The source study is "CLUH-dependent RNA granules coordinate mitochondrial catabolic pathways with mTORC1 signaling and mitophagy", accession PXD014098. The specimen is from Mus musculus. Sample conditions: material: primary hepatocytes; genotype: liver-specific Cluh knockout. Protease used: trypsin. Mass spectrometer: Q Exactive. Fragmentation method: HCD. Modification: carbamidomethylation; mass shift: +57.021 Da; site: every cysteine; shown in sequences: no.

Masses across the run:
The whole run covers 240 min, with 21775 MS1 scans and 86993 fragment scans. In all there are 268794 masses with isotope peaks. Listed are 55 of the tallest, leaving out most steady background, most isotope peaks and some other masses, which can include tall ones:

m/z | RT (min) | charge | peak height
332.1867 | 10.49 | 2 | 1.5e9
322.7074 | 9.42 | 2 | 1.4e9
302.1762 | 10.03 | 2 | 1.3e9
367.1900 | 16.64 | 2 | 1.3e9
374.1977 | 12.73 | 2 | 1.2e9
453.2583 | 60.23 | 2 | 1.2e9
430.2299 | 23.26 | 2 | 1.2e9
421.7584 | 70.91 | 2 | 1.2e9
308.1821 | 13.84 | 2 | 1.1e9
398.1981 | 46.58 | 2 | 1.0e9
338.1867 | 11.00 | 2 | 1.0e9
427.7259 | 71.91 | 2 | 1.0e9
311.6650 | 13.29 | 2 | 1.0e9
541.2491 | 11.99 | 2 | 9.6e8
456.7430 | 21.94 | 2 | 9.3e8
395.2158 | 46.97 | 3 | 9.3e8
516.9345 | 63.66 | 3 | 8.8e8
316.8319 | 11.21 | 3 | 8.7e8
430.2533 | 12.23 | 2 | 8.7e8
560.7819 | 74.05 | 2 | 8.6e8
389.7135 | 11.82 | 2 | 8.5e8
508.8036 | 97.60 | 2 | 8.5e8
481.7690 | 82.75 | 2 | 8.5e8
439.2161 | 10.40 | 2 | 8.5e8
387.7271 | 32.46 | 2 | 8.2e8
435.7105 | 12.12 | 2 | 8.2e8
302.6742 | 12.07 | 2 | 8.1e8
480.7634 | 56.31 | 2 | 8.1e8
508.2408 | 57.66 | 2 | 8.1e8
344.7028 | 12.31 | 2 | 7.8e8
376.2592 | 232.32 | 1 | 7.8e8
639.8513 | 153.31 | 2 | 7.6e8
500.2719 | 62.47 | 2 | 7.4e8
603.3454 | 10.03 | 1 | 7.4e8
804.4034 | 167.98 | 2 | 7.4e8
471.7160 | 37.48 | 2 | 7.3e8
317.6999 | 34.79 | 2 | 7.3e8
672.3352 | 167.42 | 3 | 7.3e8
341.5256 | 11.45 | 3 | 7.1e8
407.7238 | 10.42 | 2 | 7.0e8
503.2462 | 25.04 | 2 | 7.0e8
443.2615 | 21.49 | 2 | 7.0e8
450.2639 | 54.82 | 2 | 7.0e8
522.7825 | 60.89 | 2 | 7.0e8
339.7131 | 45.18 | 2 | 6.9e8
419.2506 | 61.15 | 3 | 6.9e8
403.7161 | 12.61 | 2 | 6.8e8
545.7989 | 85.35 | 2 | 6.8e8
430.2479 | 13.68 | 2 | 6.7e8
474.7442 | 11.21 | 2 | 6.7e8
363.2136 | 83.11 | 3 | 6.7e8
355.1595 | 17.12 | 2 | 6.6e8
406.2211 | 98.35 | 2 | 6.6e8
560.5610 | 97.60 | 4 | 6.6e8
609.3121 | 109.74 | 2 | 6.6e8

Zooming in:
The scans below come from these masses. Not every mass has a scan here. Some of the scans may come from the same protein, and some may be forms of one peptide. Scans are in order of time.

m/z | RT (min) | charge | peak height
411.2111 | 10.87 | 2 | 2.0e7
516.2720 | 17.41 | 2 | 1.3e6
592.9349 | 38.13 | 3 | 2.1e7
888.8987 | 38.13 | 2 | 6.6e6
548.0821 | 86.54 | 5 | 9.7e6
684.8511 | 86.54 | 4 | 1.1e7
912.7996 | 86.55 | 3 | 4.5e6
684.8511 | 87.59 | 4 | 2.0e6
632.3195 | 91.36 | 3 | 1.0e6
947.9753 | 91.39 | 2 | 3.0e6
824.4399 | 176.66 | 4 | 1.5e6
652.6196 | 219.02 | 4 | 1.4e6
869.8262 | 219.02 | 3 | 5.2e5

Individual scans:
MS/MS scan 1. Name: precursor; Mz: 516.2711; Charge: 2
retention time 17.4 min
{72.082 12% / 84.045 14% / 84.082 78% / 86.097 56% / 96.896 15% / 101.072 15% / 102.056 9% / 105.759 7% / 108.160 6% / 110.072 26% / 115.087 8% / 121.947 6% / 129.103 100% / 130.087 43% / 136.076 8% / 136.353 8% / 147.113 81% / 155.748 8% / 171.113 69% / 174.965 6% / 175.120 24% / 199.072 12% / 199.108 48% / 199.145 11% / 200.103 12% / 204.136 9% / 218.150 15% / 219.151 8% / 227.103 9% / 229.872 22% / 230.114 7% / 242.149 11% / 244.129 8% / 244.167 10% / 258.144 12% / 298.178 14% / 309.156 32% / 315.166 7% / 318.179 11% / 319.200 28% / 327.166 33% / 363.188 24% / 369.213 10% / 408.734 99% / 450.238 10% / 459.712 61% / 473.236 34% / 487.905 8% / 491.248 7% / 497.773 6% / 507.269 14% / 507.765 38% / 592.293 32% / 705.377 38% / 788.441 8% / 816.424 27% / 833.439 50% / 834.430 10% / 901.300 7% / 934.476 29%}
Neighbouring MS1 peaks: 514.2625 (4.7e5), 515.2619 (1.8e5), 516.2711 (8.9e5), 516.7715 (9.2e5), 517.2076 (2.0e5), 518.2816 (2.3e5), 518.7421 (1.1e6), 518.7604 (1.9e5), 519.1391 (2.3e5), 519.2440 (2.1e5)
Labelled peaks: 84.045 is imm E-H2O, 84.082 is imm K-NH3, 86.097 is imm L/I, 101.072 is imm Q, 102.056 is imm E, 129.103 is y1-H2O+, 130.087 is y1-NH3+, 147.113 is y1+, 171.113 is a2+, 199.108 is b2+, 230.114 is TQ internal, 242.149 is QI internal, 258.144 is y2-H2O+, 309.156 is b3-H2O+, 327.166 is b3+, 363.188 is y3+, 473.236 is y4-H2O+, 491.248 is y4+, 507.269 is precursor-H2O++, 507.765 is precursor-NH3++, 592.293 is y5+, 705.377 is y6+, 833.439 is y7+, 934.476 is y8+
Shortlist:
#1 PTQITQSEK	99%

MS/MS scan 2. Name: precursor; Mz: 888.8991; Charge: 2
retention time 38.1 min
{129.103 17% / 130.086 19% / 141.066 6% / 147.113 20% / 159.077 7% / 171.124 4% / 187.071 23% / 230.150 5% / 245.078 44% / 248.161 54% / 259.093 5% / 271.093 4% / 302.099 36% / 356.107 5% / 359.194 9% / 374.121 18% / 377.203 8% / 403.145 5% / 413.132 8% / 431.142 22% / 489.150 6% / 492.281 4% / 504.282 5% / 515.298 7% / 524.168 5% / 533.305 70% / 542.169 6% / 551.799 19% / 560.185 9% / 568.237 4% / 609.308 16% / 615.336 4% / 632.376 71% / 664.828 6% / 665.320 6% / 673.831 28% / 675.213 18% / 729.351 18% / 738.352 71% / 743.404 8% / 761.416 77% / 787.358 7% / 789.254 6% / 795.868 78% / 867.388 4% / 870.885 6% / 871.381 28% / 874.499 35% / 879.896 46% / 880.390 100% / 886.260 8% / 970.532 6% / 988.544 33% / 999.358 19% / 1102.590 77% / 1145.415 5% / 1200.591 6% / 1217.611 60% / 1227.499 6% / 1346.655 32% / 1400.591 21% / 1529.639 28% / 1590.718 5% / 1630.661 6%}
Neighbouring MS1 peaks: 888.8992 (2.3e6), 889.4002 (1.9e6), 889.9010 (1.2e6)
Labelled peaks: 129.103 is y1-H2O+, 130.086 is y1-NH3+, 147.113 is y1+, 159.077 is a2+, 187.071 is b2+, 230.150 is y2-H2O+, 245.078 is ED internal, 248.161 is y2+, 259.093 is EE internal, 302.099 is b3+, 356.107 is EDE-H2O internal, 359.194 is y3-H2O+, 374.121 is EDE internal, 377.203 is y3+, 403.145 is a4+, 413.132 is b4-H2O+, 431.142 is b4+, 489.150 is DEED internal, 515.298 is y4-H2O+, 533.305 is y4+, 542.169 is b5-H2O+, 551.799 is y9++, 560.185 is b5+, 609.308 is y10++, 632.376 is y5+, 664.828 is y11-H2O++, 665.320 is y11-NH3++, 673.831 is y11++, 675.213 is b6+, 729.351 is y12-H2O++, 738.352 is y12++, 743.404 is y6-H2O+, 761.416 is y6+, 787.358 is y13-NH3++, 789.254 is b7+, 795.868 is y13++, 874.499 is y7+, 879.896 is precursor-H2O++, 880.390 is precursor-NH3++, 886.260 is b8-NH3+, 970.532 is y8-H2O+, 988.544 is y8+, 999.358 is b9-NH3+, 1102.590 is y9+, 1145.415 is b10+, 1200.591 is y10-NH3+, 1217.611 is y10+, 1346.655 is y11+, 1400.591 is b12+, 1529.639 is b13+, 1590.718 is y13+
Shortlist:
#1 GEDEEDNNLEVRETK	99%

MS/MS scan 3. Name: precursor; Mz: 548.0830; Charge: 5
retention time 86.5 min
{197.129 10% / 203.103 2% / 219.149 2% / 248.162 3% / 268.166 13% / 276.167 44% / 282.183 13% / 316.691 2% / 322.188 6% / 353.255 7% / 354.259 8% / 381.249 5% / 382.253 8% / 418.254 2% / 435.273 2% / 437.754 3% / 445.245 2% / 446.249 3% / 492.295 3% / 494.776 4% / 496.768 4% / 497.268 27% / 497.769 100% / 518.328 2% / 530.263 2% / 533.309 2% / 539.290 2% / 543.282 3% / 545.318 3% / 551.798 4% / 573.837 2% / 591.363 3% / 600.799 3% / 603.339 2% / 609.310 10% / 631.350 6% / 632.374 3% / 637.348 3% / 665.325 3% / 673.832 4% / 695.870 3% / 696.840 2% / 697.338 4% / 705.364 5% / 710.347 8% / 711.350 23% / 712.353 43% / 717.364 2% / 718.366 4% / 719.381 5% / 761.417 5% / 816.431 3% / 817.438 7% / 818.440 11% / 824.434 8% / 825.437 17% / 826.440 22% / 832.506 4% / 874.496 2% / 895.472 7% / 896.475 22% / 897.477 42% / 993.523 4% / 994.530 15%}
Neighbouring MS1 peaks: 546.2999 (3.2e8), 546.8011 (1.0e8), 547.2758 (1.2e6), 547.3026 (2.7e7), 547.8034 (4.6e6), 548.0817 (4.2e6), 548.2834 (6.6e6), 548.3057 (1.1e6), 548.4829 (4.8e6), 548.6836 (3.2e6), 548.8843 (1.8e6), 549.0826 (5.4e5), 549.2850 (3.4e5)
Against scan 2, the neutral mass is about 959.59 Da heavier. Recurring here: that scan's y2+, y4+, y5+, y6+, y7+, y9++, y10++ and y11++.
Labelled peaks: 248.162 is y2+, 316.691 is y5++, 322.188 is b3+, 435.273 is b4+, 437.754 is y7++, 492.295 is b5+, 494.776 is y8++, 533.309 is y4+, 543.282 is y9-NH3++, 551.798 is y9++, 573.837 is b11++, 591.363 is b6+, 600.799 is y10-NH3++, 609.310 is y10++, 631.350 is b12++, 632.374 is y5+, 665.325 is y11-NH3++, 673.832 is y11++, 695.870 is b13++, 761.417 is y6+, 832.506 is b8+, 874.496 is y7+
Shortlist:
#1 LAHLGVQIKGEDEEDNNLEVRETK	90%

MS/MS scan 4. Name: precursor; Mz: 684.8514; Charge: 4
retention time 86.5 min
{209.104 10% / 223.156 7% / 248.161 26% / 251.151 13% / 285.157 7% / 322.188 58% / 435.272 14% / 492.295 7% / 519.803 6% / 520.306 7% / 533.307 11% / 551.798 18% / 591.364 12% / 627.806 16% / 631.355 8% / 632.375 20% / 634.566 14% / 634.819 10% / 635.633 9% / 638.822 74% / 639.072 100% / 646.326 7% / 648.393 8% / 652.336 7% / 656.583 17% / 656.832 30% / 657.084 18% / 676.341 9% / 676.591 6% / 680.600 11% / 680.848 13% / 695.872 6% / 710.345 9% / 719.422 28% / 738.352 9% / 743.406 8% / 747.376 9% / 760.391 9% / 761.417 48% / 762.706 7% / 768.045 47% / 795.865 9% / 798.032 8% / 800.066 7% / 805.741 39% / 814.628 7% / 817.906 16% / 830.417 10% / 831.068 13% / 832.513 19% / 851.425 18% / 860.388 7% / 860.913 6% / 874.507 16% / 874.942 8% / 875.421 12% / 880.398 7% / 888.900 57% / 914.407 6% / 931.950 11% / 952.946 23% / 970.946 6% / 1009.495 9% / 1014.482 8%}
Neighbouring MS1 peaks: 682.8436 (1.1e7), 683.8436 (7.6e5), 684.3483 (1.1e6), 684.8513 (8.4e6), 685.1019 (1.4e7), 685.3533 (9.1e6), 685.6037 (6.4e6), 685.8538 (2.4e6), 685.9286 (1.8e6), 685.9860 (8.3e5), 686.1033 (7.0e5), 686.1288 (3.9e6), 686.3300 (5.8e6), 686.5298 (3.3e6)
Same neutral mass as scan 3, at another charge and at about the same time. Shared peaks include that scan's b12++, b13++, y2+, y4+, y5+, y6+, y7+ and y9++.
Labelled peaks: 209.104 is AH internal, 223.156 is HL-CO internal, 248.161 is y2+, 251.151 is HL internal, 285.157 is GVQ internal, 322.188 is b3+, 435.272 is b4+, 492.295 is b5+, 533.307 is y4+, 551.798 is y9++, 591.364 is b6+, 631.355 is b12++, 632.375 is y5+, 635.633 is y16+++, 638.822 is y22++++, 639.072 is y22++++ isotope, 656.583 is y23++++, 656.832 is y23++++ isotope, 657.084 is y23++++ 2nd isotope, 680.600 is precursor-NH3++++, 680.848 is precursor-NH3++++ isotope, 695.872 is b13++, 719.422 is b7+, 738.352 is y12++, 743.406 is y6-H2O+, 760.391 is b14++, 761.417 is y6+, 768.045 is y20+++, 795.865 is y13++, 805.741 is y21+++, 817.906 is b15++, 830.417 is b22+++, 832.513 is b8+, 851.425 is y22+++, 860.388 is y14++, 874.507 is y7+, 888.900 is y15++, 931.950 is b17++, 952.946 is y16++, 1009.495 is y17++
Shortlist:
#1 LAHLGVQIKGEDEEDNNLEVRETK	99%

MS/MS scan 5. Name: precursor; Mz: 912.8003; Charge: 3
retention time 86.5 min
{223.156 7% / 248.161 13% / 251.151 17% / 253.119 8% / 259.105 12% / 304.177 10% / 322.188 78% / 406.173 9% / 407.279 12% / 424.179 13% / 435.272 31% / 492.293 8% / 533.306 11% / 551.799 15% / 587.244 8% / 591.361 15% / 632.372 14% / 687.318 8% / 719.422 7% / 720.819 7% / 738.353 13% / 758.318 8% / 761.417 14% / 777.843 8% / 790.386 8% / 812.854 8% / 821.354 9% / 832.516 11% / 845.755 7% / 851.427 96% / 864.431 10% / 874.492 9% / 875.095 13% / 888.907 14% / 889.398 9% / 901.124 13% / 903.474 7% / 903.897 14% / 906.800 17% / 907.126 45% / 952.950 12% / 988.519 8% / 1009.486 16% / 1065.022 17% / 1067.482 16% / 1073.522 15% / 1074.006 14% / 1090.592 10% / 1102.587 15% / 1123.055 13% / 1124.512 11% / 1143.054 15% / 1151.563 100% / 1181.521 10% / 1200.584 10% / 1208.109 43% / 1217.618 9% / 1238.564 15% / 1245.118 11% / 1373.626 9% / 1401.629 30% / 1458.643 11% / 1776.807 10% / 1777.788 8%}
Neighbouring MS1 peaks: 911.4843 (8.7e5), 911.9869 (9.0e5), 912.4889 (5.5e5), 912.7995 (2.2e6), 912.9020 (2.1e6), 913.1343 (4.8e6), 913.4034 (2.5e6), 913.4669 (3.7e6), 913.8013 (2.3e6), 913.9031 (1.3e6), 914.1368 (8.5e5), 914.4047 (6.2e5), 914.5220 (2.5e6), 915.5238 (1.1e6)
Same neutral mass as scan 3, in a different charge state and at about the same time. Shared peaks include scan 3's b6+, b8+, y2+, y4+, y5+, y6+, y7+ and y9++.
Labelled peaks: 223.156 is HL-CO internal, 248.161 is y2+, 251.151 is HL internal, 304.177 is b3-H2O+, 322.188 is b3+, 407.279 is a4+, 435.272 is b4+, 492.293 is b5+, 533.306 is y4+, 551.799 is y9++, 591.361 is b6+, 632.372 is y5+, 719.422 is b7+, 738.353 is y12++, 761.417 is y6+, 832.516 is b8+, 851.427 is y22+++, 874.492 is y7+, 888.907 is y15++, 906.800 is precursor-H2O+++, 907.126 is precursor-NH3+++, 952.950 is y16++, 1009.486 is y17++, 1073.522 is y18++, 1102.587 is y9+, 1123.055 is y19++, 1143.054 is y20-NH3++, 1151.563 is y20++, 1200.584 is y10-NH3+, 1208.109 is y21++, 1217.618 is y10+, 1245.118 is b22++, 1776.807 is y15+
Shortlist:
#1 LAHLGVQIKGEDEEDNNLEVRETK	99%

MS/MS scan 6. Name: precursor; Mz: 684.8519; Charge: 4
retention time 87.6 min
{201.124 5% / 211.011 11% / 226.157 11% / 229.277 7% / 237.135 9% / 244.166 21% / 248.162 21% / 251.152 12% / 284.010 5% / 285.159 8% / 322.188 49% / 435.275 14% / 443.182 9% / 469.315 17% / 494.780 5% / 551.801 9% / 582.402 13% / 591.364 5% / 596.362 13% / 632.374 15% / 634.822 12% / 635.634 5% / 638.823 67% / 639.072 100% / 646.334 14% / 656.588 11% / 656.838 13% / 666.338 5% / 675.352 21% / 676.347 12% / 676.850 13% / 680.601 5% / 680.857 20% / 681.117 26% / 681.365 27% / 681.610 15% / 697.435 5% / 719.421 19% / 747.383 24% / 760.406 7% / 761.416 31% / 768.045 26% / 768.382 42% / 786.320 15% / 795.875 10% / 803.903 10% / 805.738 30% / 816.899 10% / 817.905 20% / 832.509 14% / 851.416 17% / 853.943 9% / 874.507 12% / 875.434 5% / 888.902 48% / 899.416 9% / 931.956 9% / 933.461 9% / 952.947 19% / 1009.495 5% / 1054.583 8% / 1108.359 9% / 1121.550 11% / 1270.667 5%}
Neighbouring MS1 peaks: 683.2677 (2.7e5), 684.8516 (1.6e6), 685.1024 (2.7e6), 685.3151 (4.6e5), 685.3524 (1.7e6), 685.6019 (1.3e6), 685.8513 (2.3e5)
Same neutral mass as scan 3, at another charge. Recurring here: that scan's b6+, b8+, y2+, y5+, y6+, y7+, y8++ and y9++.
Labelled peaks: 248.162 is y2+, 285.159 is GVQ internal, 322.188 is b3+, 435.275 is b4+, 469.315 is VQIK internal, 494.780 is y8++, 551.801 is y9++, 591.364 is b6+, 632.374 is y5+, 635.634 is y16+++, 638.823 is y22++++, 639.072 is y22++++ isotope, 680.601 is precursor-NH3++++, 719.421 is b7+, 761.416 is y6+, 768.045 is y20+++, 768.382 is y20+++ isotope, 795.875 is y13++, 805.738 is y21+++, 817.905 is b15++, 832.509 is b8+, 851.416 is y22+++, 874.507 is y7+, 888.902 is y15++, 931.956 is b17++, 952.947 is y16++, 1009.495 is y17++
Shortlist:
#1 LAHLGVQIKGEDEEDNNLEVRETK	99%

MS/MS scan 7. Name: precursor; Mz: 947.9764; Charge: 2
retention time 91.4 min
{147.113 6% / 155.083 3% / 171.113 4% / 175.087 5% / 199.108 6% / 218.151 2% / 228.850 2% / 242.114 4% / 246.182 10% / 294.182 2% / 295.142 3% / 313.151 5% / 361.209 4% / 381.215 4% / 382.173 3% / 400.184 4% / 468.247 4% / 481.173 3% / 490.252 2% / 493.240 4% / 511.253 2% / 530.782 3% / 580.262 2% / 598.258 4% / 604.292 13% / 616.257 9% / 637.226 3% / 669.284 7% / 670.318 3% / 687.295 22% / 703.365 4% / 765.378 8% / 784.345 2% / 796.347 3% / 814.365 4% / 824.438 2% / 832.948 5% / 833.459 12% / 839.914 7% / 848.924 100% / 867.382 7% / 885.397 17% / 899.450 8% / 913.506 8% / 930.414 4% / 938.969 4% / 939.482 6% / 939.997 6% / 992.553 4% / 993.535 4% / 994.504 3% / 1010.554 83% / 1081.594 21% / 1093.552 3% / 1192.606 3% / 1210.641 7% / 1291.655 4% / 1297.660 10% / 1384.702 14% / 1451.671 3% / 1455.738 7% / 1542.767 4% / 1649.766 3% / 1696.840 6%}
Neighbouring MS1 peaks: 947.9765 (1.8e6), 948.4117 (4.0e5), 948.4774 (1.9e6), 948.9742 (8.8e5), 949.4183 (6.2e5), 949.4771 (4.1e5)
Labelled peaks: 147.113 is y1+, 155.083 is PG internal, 171.113 is a2+, 199.108 is b2+, 242.114 is PGS internal, 246.182 is y2+, 313.151 is PGSA internal, 361.209 is y3+, 400.184 is PGSAS internal, 490.252 is y4+, 493.240 is b6-H2O+, 511.253 is b6+, 604.292 is y5+, 703.365 is y6+, 796.347 is b9-H2O+, 814.365 is b9+, 839.914 is y17-H2O++, 848.924 is y17++, 867.382 is b10-H2O+, 885.397 is b10+, 899.450 is y18++, 913.506 is y8+, 938.969 is precursor-H2O++, 992.553 is y9-H2O+, 993.535 is y9-NH3+, 1010.554 is y9+, 1081.594 is y10+, 1210.641 is y11+, 1291.655 is b14+, 1297.660 is y12+, 1384.702 is y13+, 1455.738 is y14+, 1542.767 is y15+, 1649.766 is b17+, 1696.840 is y17+
Shortlist:
#1 PTPGSASSEAPPLVNEDVK	99%

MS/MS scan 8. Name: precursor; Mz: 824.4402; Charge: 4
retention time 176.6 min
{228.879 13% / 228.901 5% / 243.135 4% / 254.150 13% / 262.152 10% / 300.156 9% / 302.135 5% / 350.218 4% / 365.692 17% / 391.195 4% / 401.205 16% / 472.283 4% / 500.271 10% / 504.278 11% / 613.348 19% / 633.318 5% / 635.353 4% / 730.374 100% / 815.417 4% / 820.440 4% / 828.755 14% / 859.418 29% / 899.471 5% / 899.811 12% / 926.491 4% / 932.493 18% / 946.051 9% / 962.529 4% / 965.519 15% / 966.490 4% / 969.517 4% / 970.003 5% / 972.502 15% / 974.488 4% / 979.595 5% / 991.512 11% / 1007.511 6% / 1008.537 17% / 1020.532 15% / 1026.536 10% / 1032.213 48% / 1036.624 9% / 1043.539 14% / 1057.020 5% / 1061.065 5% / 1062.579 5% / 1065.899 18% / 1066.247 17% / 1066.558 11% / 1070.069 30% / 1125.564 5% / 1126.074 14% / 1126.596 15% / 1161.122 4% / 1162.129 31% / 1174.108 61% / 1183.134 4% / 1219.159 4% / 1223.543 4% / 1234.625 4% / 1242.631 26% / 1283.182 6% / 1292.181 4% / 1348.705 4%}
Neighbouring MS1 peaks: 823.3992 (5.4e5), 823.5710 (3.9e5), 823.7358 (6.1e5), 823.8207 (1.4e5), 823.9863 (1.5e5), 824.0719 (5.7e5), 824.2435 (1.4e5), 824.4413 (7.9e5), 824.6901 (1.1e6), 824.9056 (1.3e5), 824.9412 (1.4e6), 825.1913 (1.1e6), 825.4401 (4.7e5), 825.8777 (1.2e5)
Labelled peaks: 243.135 is LE internal, 254.150 is b3-H2O+, 262.152 is y2+, 300.156 is AEV internal, 302.135 is TAE internal, 350.218 is LVH internal, 365.692 is y6++, 391.195 is y3+, 401.205 is b4+, 500.271 is b5+, 504.278 is y4+, 633.318 is y5+, 730.374 is y6+, 815.417 is y15-H2O++, 828.755 is y24+++, 859.418 is y7+, 899.471 is y26+++, 899.811 is y26+++ isotope, 932.493 is y27+++, 965.519 is y28+++, 972.502 is y8+, 1008.537 is y29+++, 1020.532 is b21++, 1032.213 is y30+++, 1043.539 is y9+, 1061.065 is b22-H2O++, 1065.899 is y31+++, 1070.069 is b22++, 1125.564 is y22++, 1126.596 is b23++, 1162.129 is b24++, 1174.108 is y23++, 1242.631 is y24++, 1283.182 is b26++, 1292.181 is y25++, 1348.705 is y26++
Shortlist:
#1 VTAEVVLVHPGGGSTSRASSFVLALEPELESR	99%

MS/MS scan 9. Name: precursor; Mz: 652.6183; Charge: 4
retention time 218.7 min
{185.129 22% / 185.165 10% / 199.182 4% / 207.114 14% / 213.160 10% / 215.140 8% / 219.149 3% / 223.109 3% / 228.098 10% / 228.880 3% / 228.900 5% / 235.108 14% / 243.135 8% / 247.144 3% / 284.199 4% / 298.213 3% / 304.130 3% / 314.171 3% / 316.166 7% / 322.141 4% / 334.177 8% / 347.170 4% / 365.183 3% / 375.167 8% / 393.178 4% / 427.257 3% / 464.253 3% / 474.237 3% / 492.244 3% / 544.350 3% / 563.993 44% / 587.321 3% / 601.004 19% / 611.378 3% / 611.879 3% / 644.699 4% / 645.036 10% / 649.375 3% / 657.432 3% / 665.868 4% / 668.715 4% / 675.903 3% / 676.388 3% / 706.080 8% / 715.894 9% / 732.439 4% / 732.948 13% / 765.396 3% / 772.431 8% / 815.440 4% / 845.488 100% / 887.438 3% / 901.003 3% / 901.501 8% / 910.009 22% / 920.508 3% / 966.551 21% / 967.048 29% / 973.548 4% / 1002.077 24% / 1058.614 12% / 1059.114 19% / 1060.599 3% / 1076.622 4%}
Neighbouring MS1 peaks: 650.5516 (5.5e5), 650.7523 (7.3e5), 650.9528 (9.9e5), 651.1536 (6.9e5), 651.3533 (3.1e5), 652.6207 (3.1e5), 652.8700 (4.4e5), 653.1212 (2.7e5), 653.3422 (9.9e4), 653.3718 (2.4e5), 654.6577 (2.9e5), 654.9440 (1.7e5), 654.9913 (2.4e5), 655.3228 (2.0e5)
Labelled peaks: 185.129 is LA internal, 185.165 is VL-CO internal, 207.114 is SF-CO internal, 213.160 is VL internal, 215.140 is LE-CO internal, 219.149 is FV-CO internal, 228.098 is b3-H2O+, 235.108 is SF internal, 243.135 is LE internal, 247.144 is FV internal, 284.199 is VLA internal, 298.213 is LAL internal, 304.130 is SSF-H2O internal, 314.171 is ALE internal, 316.166 is SFV-H2O internal, 322.141 is SSF internal, 334.177 is SFV internal, 365.183 is a4+, 375.167 is b4-H2O+, 393.178 is b4+, 427.257 is LALE internal, 464.253 is a5+, 474.237 is b5-H2O+, 492.244 is b5+, 544.350 is y5+, 563.993 is y15+++, 587.321 is b6-H2O+, 611.378 is y11++, 611.879 is y11++ isotope, 644.699 is y17+++, 657.432 is y6+, 675.903 is y12++, 706.080 is y19+++, 732.439 is y13++, 815.440 is b15++, 845.488 is y15++, 901.003 is y16-H2O++, 901.501 is y16-NH3++, 910.009 is y16++, 966.551 is y17++, 967.048 is y17++ isotope, 1002.077 is y18++, 1058.614 is y19++, 1059.114 is y19++ isotope
Shortlist:
#1 ASSFVLALEPELESRLAHLGVQIK	99%

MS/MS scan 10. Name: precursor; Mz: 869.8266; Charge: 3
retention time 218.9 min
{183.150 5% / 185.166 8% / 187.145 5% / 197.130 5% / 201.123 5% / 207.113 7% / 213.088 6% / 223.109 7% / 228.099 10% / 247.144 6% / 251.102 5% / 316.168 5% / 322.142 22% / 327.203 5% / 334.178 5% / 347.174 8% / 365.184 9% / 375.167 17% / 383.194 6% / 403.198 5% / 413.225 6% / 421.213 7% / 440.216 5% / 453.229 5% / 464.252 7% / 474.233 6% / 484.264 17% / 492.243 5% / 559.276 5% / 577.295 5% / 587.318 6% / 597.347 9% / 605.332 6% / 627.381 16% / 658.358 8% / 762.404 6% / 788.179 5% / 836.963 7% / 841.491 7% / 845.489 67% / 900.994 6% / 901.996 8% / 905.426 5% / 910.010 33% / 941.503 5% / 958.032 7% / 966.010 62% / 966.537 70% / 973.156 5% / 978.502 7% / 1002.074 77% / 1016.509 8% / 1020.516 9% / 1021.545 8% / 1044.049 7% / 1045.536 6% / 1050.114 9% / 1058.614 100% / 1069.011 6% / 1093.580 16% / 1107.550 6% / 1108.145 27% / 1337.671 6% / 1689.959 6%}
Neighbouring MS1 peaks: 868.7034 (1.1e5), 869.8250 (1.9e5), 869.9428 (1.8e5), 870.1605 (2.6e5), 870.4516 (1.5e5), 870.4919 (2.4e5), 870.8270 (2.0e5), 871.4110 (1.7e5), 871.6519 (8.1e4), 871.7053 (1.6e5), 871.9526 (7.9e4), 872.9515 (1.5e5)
Same neutral mass as scan 9, at another charge and at about the same time. The peaks in common include that scan's b5+, y15++, y16++, y18++ and y19++.
Labelled peaks: 228.099 is b3-H2O+, 247.144 is FV internal, 316.168 is SFV-H2O internal, 322.142 is SSF internal, 334.178 is SFV internal, 375.167 is b4-H2O+, 421.213 is SSFV internal, 464.252 is a5+, 474.233 is b5-H2O+, 492.243 is b5+, 587.318 is b6-H2O+, 605.332 is b6+, 658.358 is b7-H2O+, 845.489 is y15++, 900.994 is y16-H2O++, 910.010 is y16++, 958.032 is y17-NH3++, 1002.074 is y18++, 1050.114 is y19-NH3++, 1058.614 is y19++, 1108.145 is y20++, 1689.959 is y15+
Shortlist:
#1 ASSFVLALEPELESRLAHLGVQIK	90%

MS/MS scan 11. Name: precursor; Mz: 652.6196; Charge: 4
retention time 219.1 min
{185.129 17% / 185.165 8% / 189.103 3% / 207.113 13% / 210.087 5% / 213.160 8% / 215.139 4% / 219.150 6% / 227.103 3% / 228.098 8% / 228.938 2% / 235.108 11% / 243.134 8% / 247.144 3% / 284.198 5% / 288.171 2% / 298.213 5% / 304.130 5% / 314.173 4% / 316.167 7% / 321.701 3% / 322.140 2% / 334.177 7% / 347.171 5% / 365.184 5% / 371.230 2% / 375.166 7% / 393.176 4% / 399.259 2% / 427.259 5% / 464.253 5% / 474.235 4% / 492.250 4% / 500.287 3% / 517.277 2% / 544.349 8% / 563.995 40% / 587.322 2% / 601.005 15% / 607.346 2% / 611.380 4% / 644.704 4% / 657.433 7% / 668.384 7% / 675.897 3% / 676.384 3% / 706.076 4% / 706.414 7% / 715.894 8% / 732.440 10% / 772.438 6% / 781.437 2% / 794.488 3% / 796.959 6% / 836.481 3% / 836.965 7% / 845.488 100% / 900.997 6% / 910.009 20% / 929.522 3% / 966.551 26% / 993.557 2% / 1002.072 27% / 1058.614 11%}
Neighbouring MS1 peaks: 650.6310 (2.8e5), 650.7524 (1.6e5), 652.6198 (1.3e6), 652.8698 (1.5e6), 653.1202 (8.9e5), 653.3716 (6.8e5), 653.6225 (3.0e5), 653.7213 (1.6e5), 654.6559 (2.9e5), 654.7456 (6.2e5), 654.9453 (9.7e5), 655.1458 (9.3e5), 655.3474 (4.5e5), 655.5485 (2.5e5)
The same precursor as scan 9 and at about the same time. Recurring here: scan 9's y15++, y15+++, y16++, y17++, y17+++, y18++, y19++ and y19+++.
Labelled peaks: 185.129 is LA internal, 185.165 is VL-CO internal, 207.113 is SF-CO internal, 213.160 is VL internal, 215.139 is LE-CO internal, 219.150 is FV-CO internal, 227.103 is EP internal, 228.098 is b3-H2O+, 235.108 is SF internal, 243.134 is LE internal, 247.144 is FV internal, 284.198 is VLA internal, 298.213 is LAL internal, 304.130 is SSF-H2O internal, 314.173 is ALE internal, 316.167 is SFV-H2O internal, 322.140 is SSF internal, 334.177 is SFV internal, 365.184 is a4+, 371.230 is y3-NH3+, 375.166 is b4-H2O+, 393.176 is b4+, 427.259 is LALE internal, 464.253 is a5+, 474.235 is b5-H2O+, 492.250 is b5+, 544.349 is y5+, 563.995 is y15+++, 587.322 is b6-H2O+, 611.380 is y11++, 644.704 is y17+++, 657.433 is y6+, 668.384 is y18+++, 675.897 is y12++, 706.076 is y19+++, 706.414 is y19+++ isotope, 732.440 is y13++, 794.488 is y7+, 796.959 is y14++, 836.481 is y15-H2O++, 836.965 is y15-NH3++, 845.488 is y15++, 900.997 is y16-H2O++, 910.009 is y16++, 966.551 is y17++, 993.557 is y18-NH3++, 1002.072 is y18++, 1058.614 is y19++
Shortlist:
#1 ASSFVLALEPELESRLAHLGVQIK	99%

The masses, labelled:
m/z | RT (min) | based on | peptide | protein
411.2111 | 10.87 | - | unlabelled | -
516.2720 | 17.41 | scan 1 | PTQITQSEK | Rpn1
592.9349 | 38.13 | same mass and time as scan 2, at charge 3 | GEDEEDNNLEVRETK | Rpn1
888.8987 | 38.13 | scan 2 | GEDEEDNNLEVRETK | Rpn1
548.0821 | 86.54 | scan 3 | LAHLGVQIKGEDEEDNNLEVRETK | Rpn1
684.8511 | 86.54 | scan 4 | LAHLGVQIKGEDEEDNNLEVRETK | Rpn1
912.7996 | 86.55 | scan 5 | LAHLGVQIKGEDEEDNNLEVRETK | Rpn1
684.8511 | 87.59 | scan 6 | LAHLGVQIKGEDEEDNNLEVRETK | Rpn1
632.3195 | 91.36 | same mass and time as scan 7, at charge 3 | PTPGSASSEAPPLVNEDVK | Rpn1
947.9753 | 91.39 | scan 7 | PTPGSASSEAPPLVNEDVK | Rpn1
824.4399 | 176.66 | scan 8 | VTAEVVLVHPGGGSTSRASSFVLALEPELESR | Rpn1
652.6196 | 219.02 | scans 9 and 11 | ASSFVLALEPELESRLAHLGVQIK | Rpn1
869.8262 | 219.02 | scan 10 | ASSFVLALEPELESRLAHLGVQIK | Rpn1

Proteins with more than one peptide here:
- Scans 1, 2, 3, 4, 5, 6, 7, 8, 9, 10 and 11: 6 peptides of Dolichyl-diphosphooligosaccharide--protein glycosyltransferase subunit 1 (Rpn1, Q91YQ5). These scans cover residues 20-38, 50-105 and 144-152 of its 608 residues.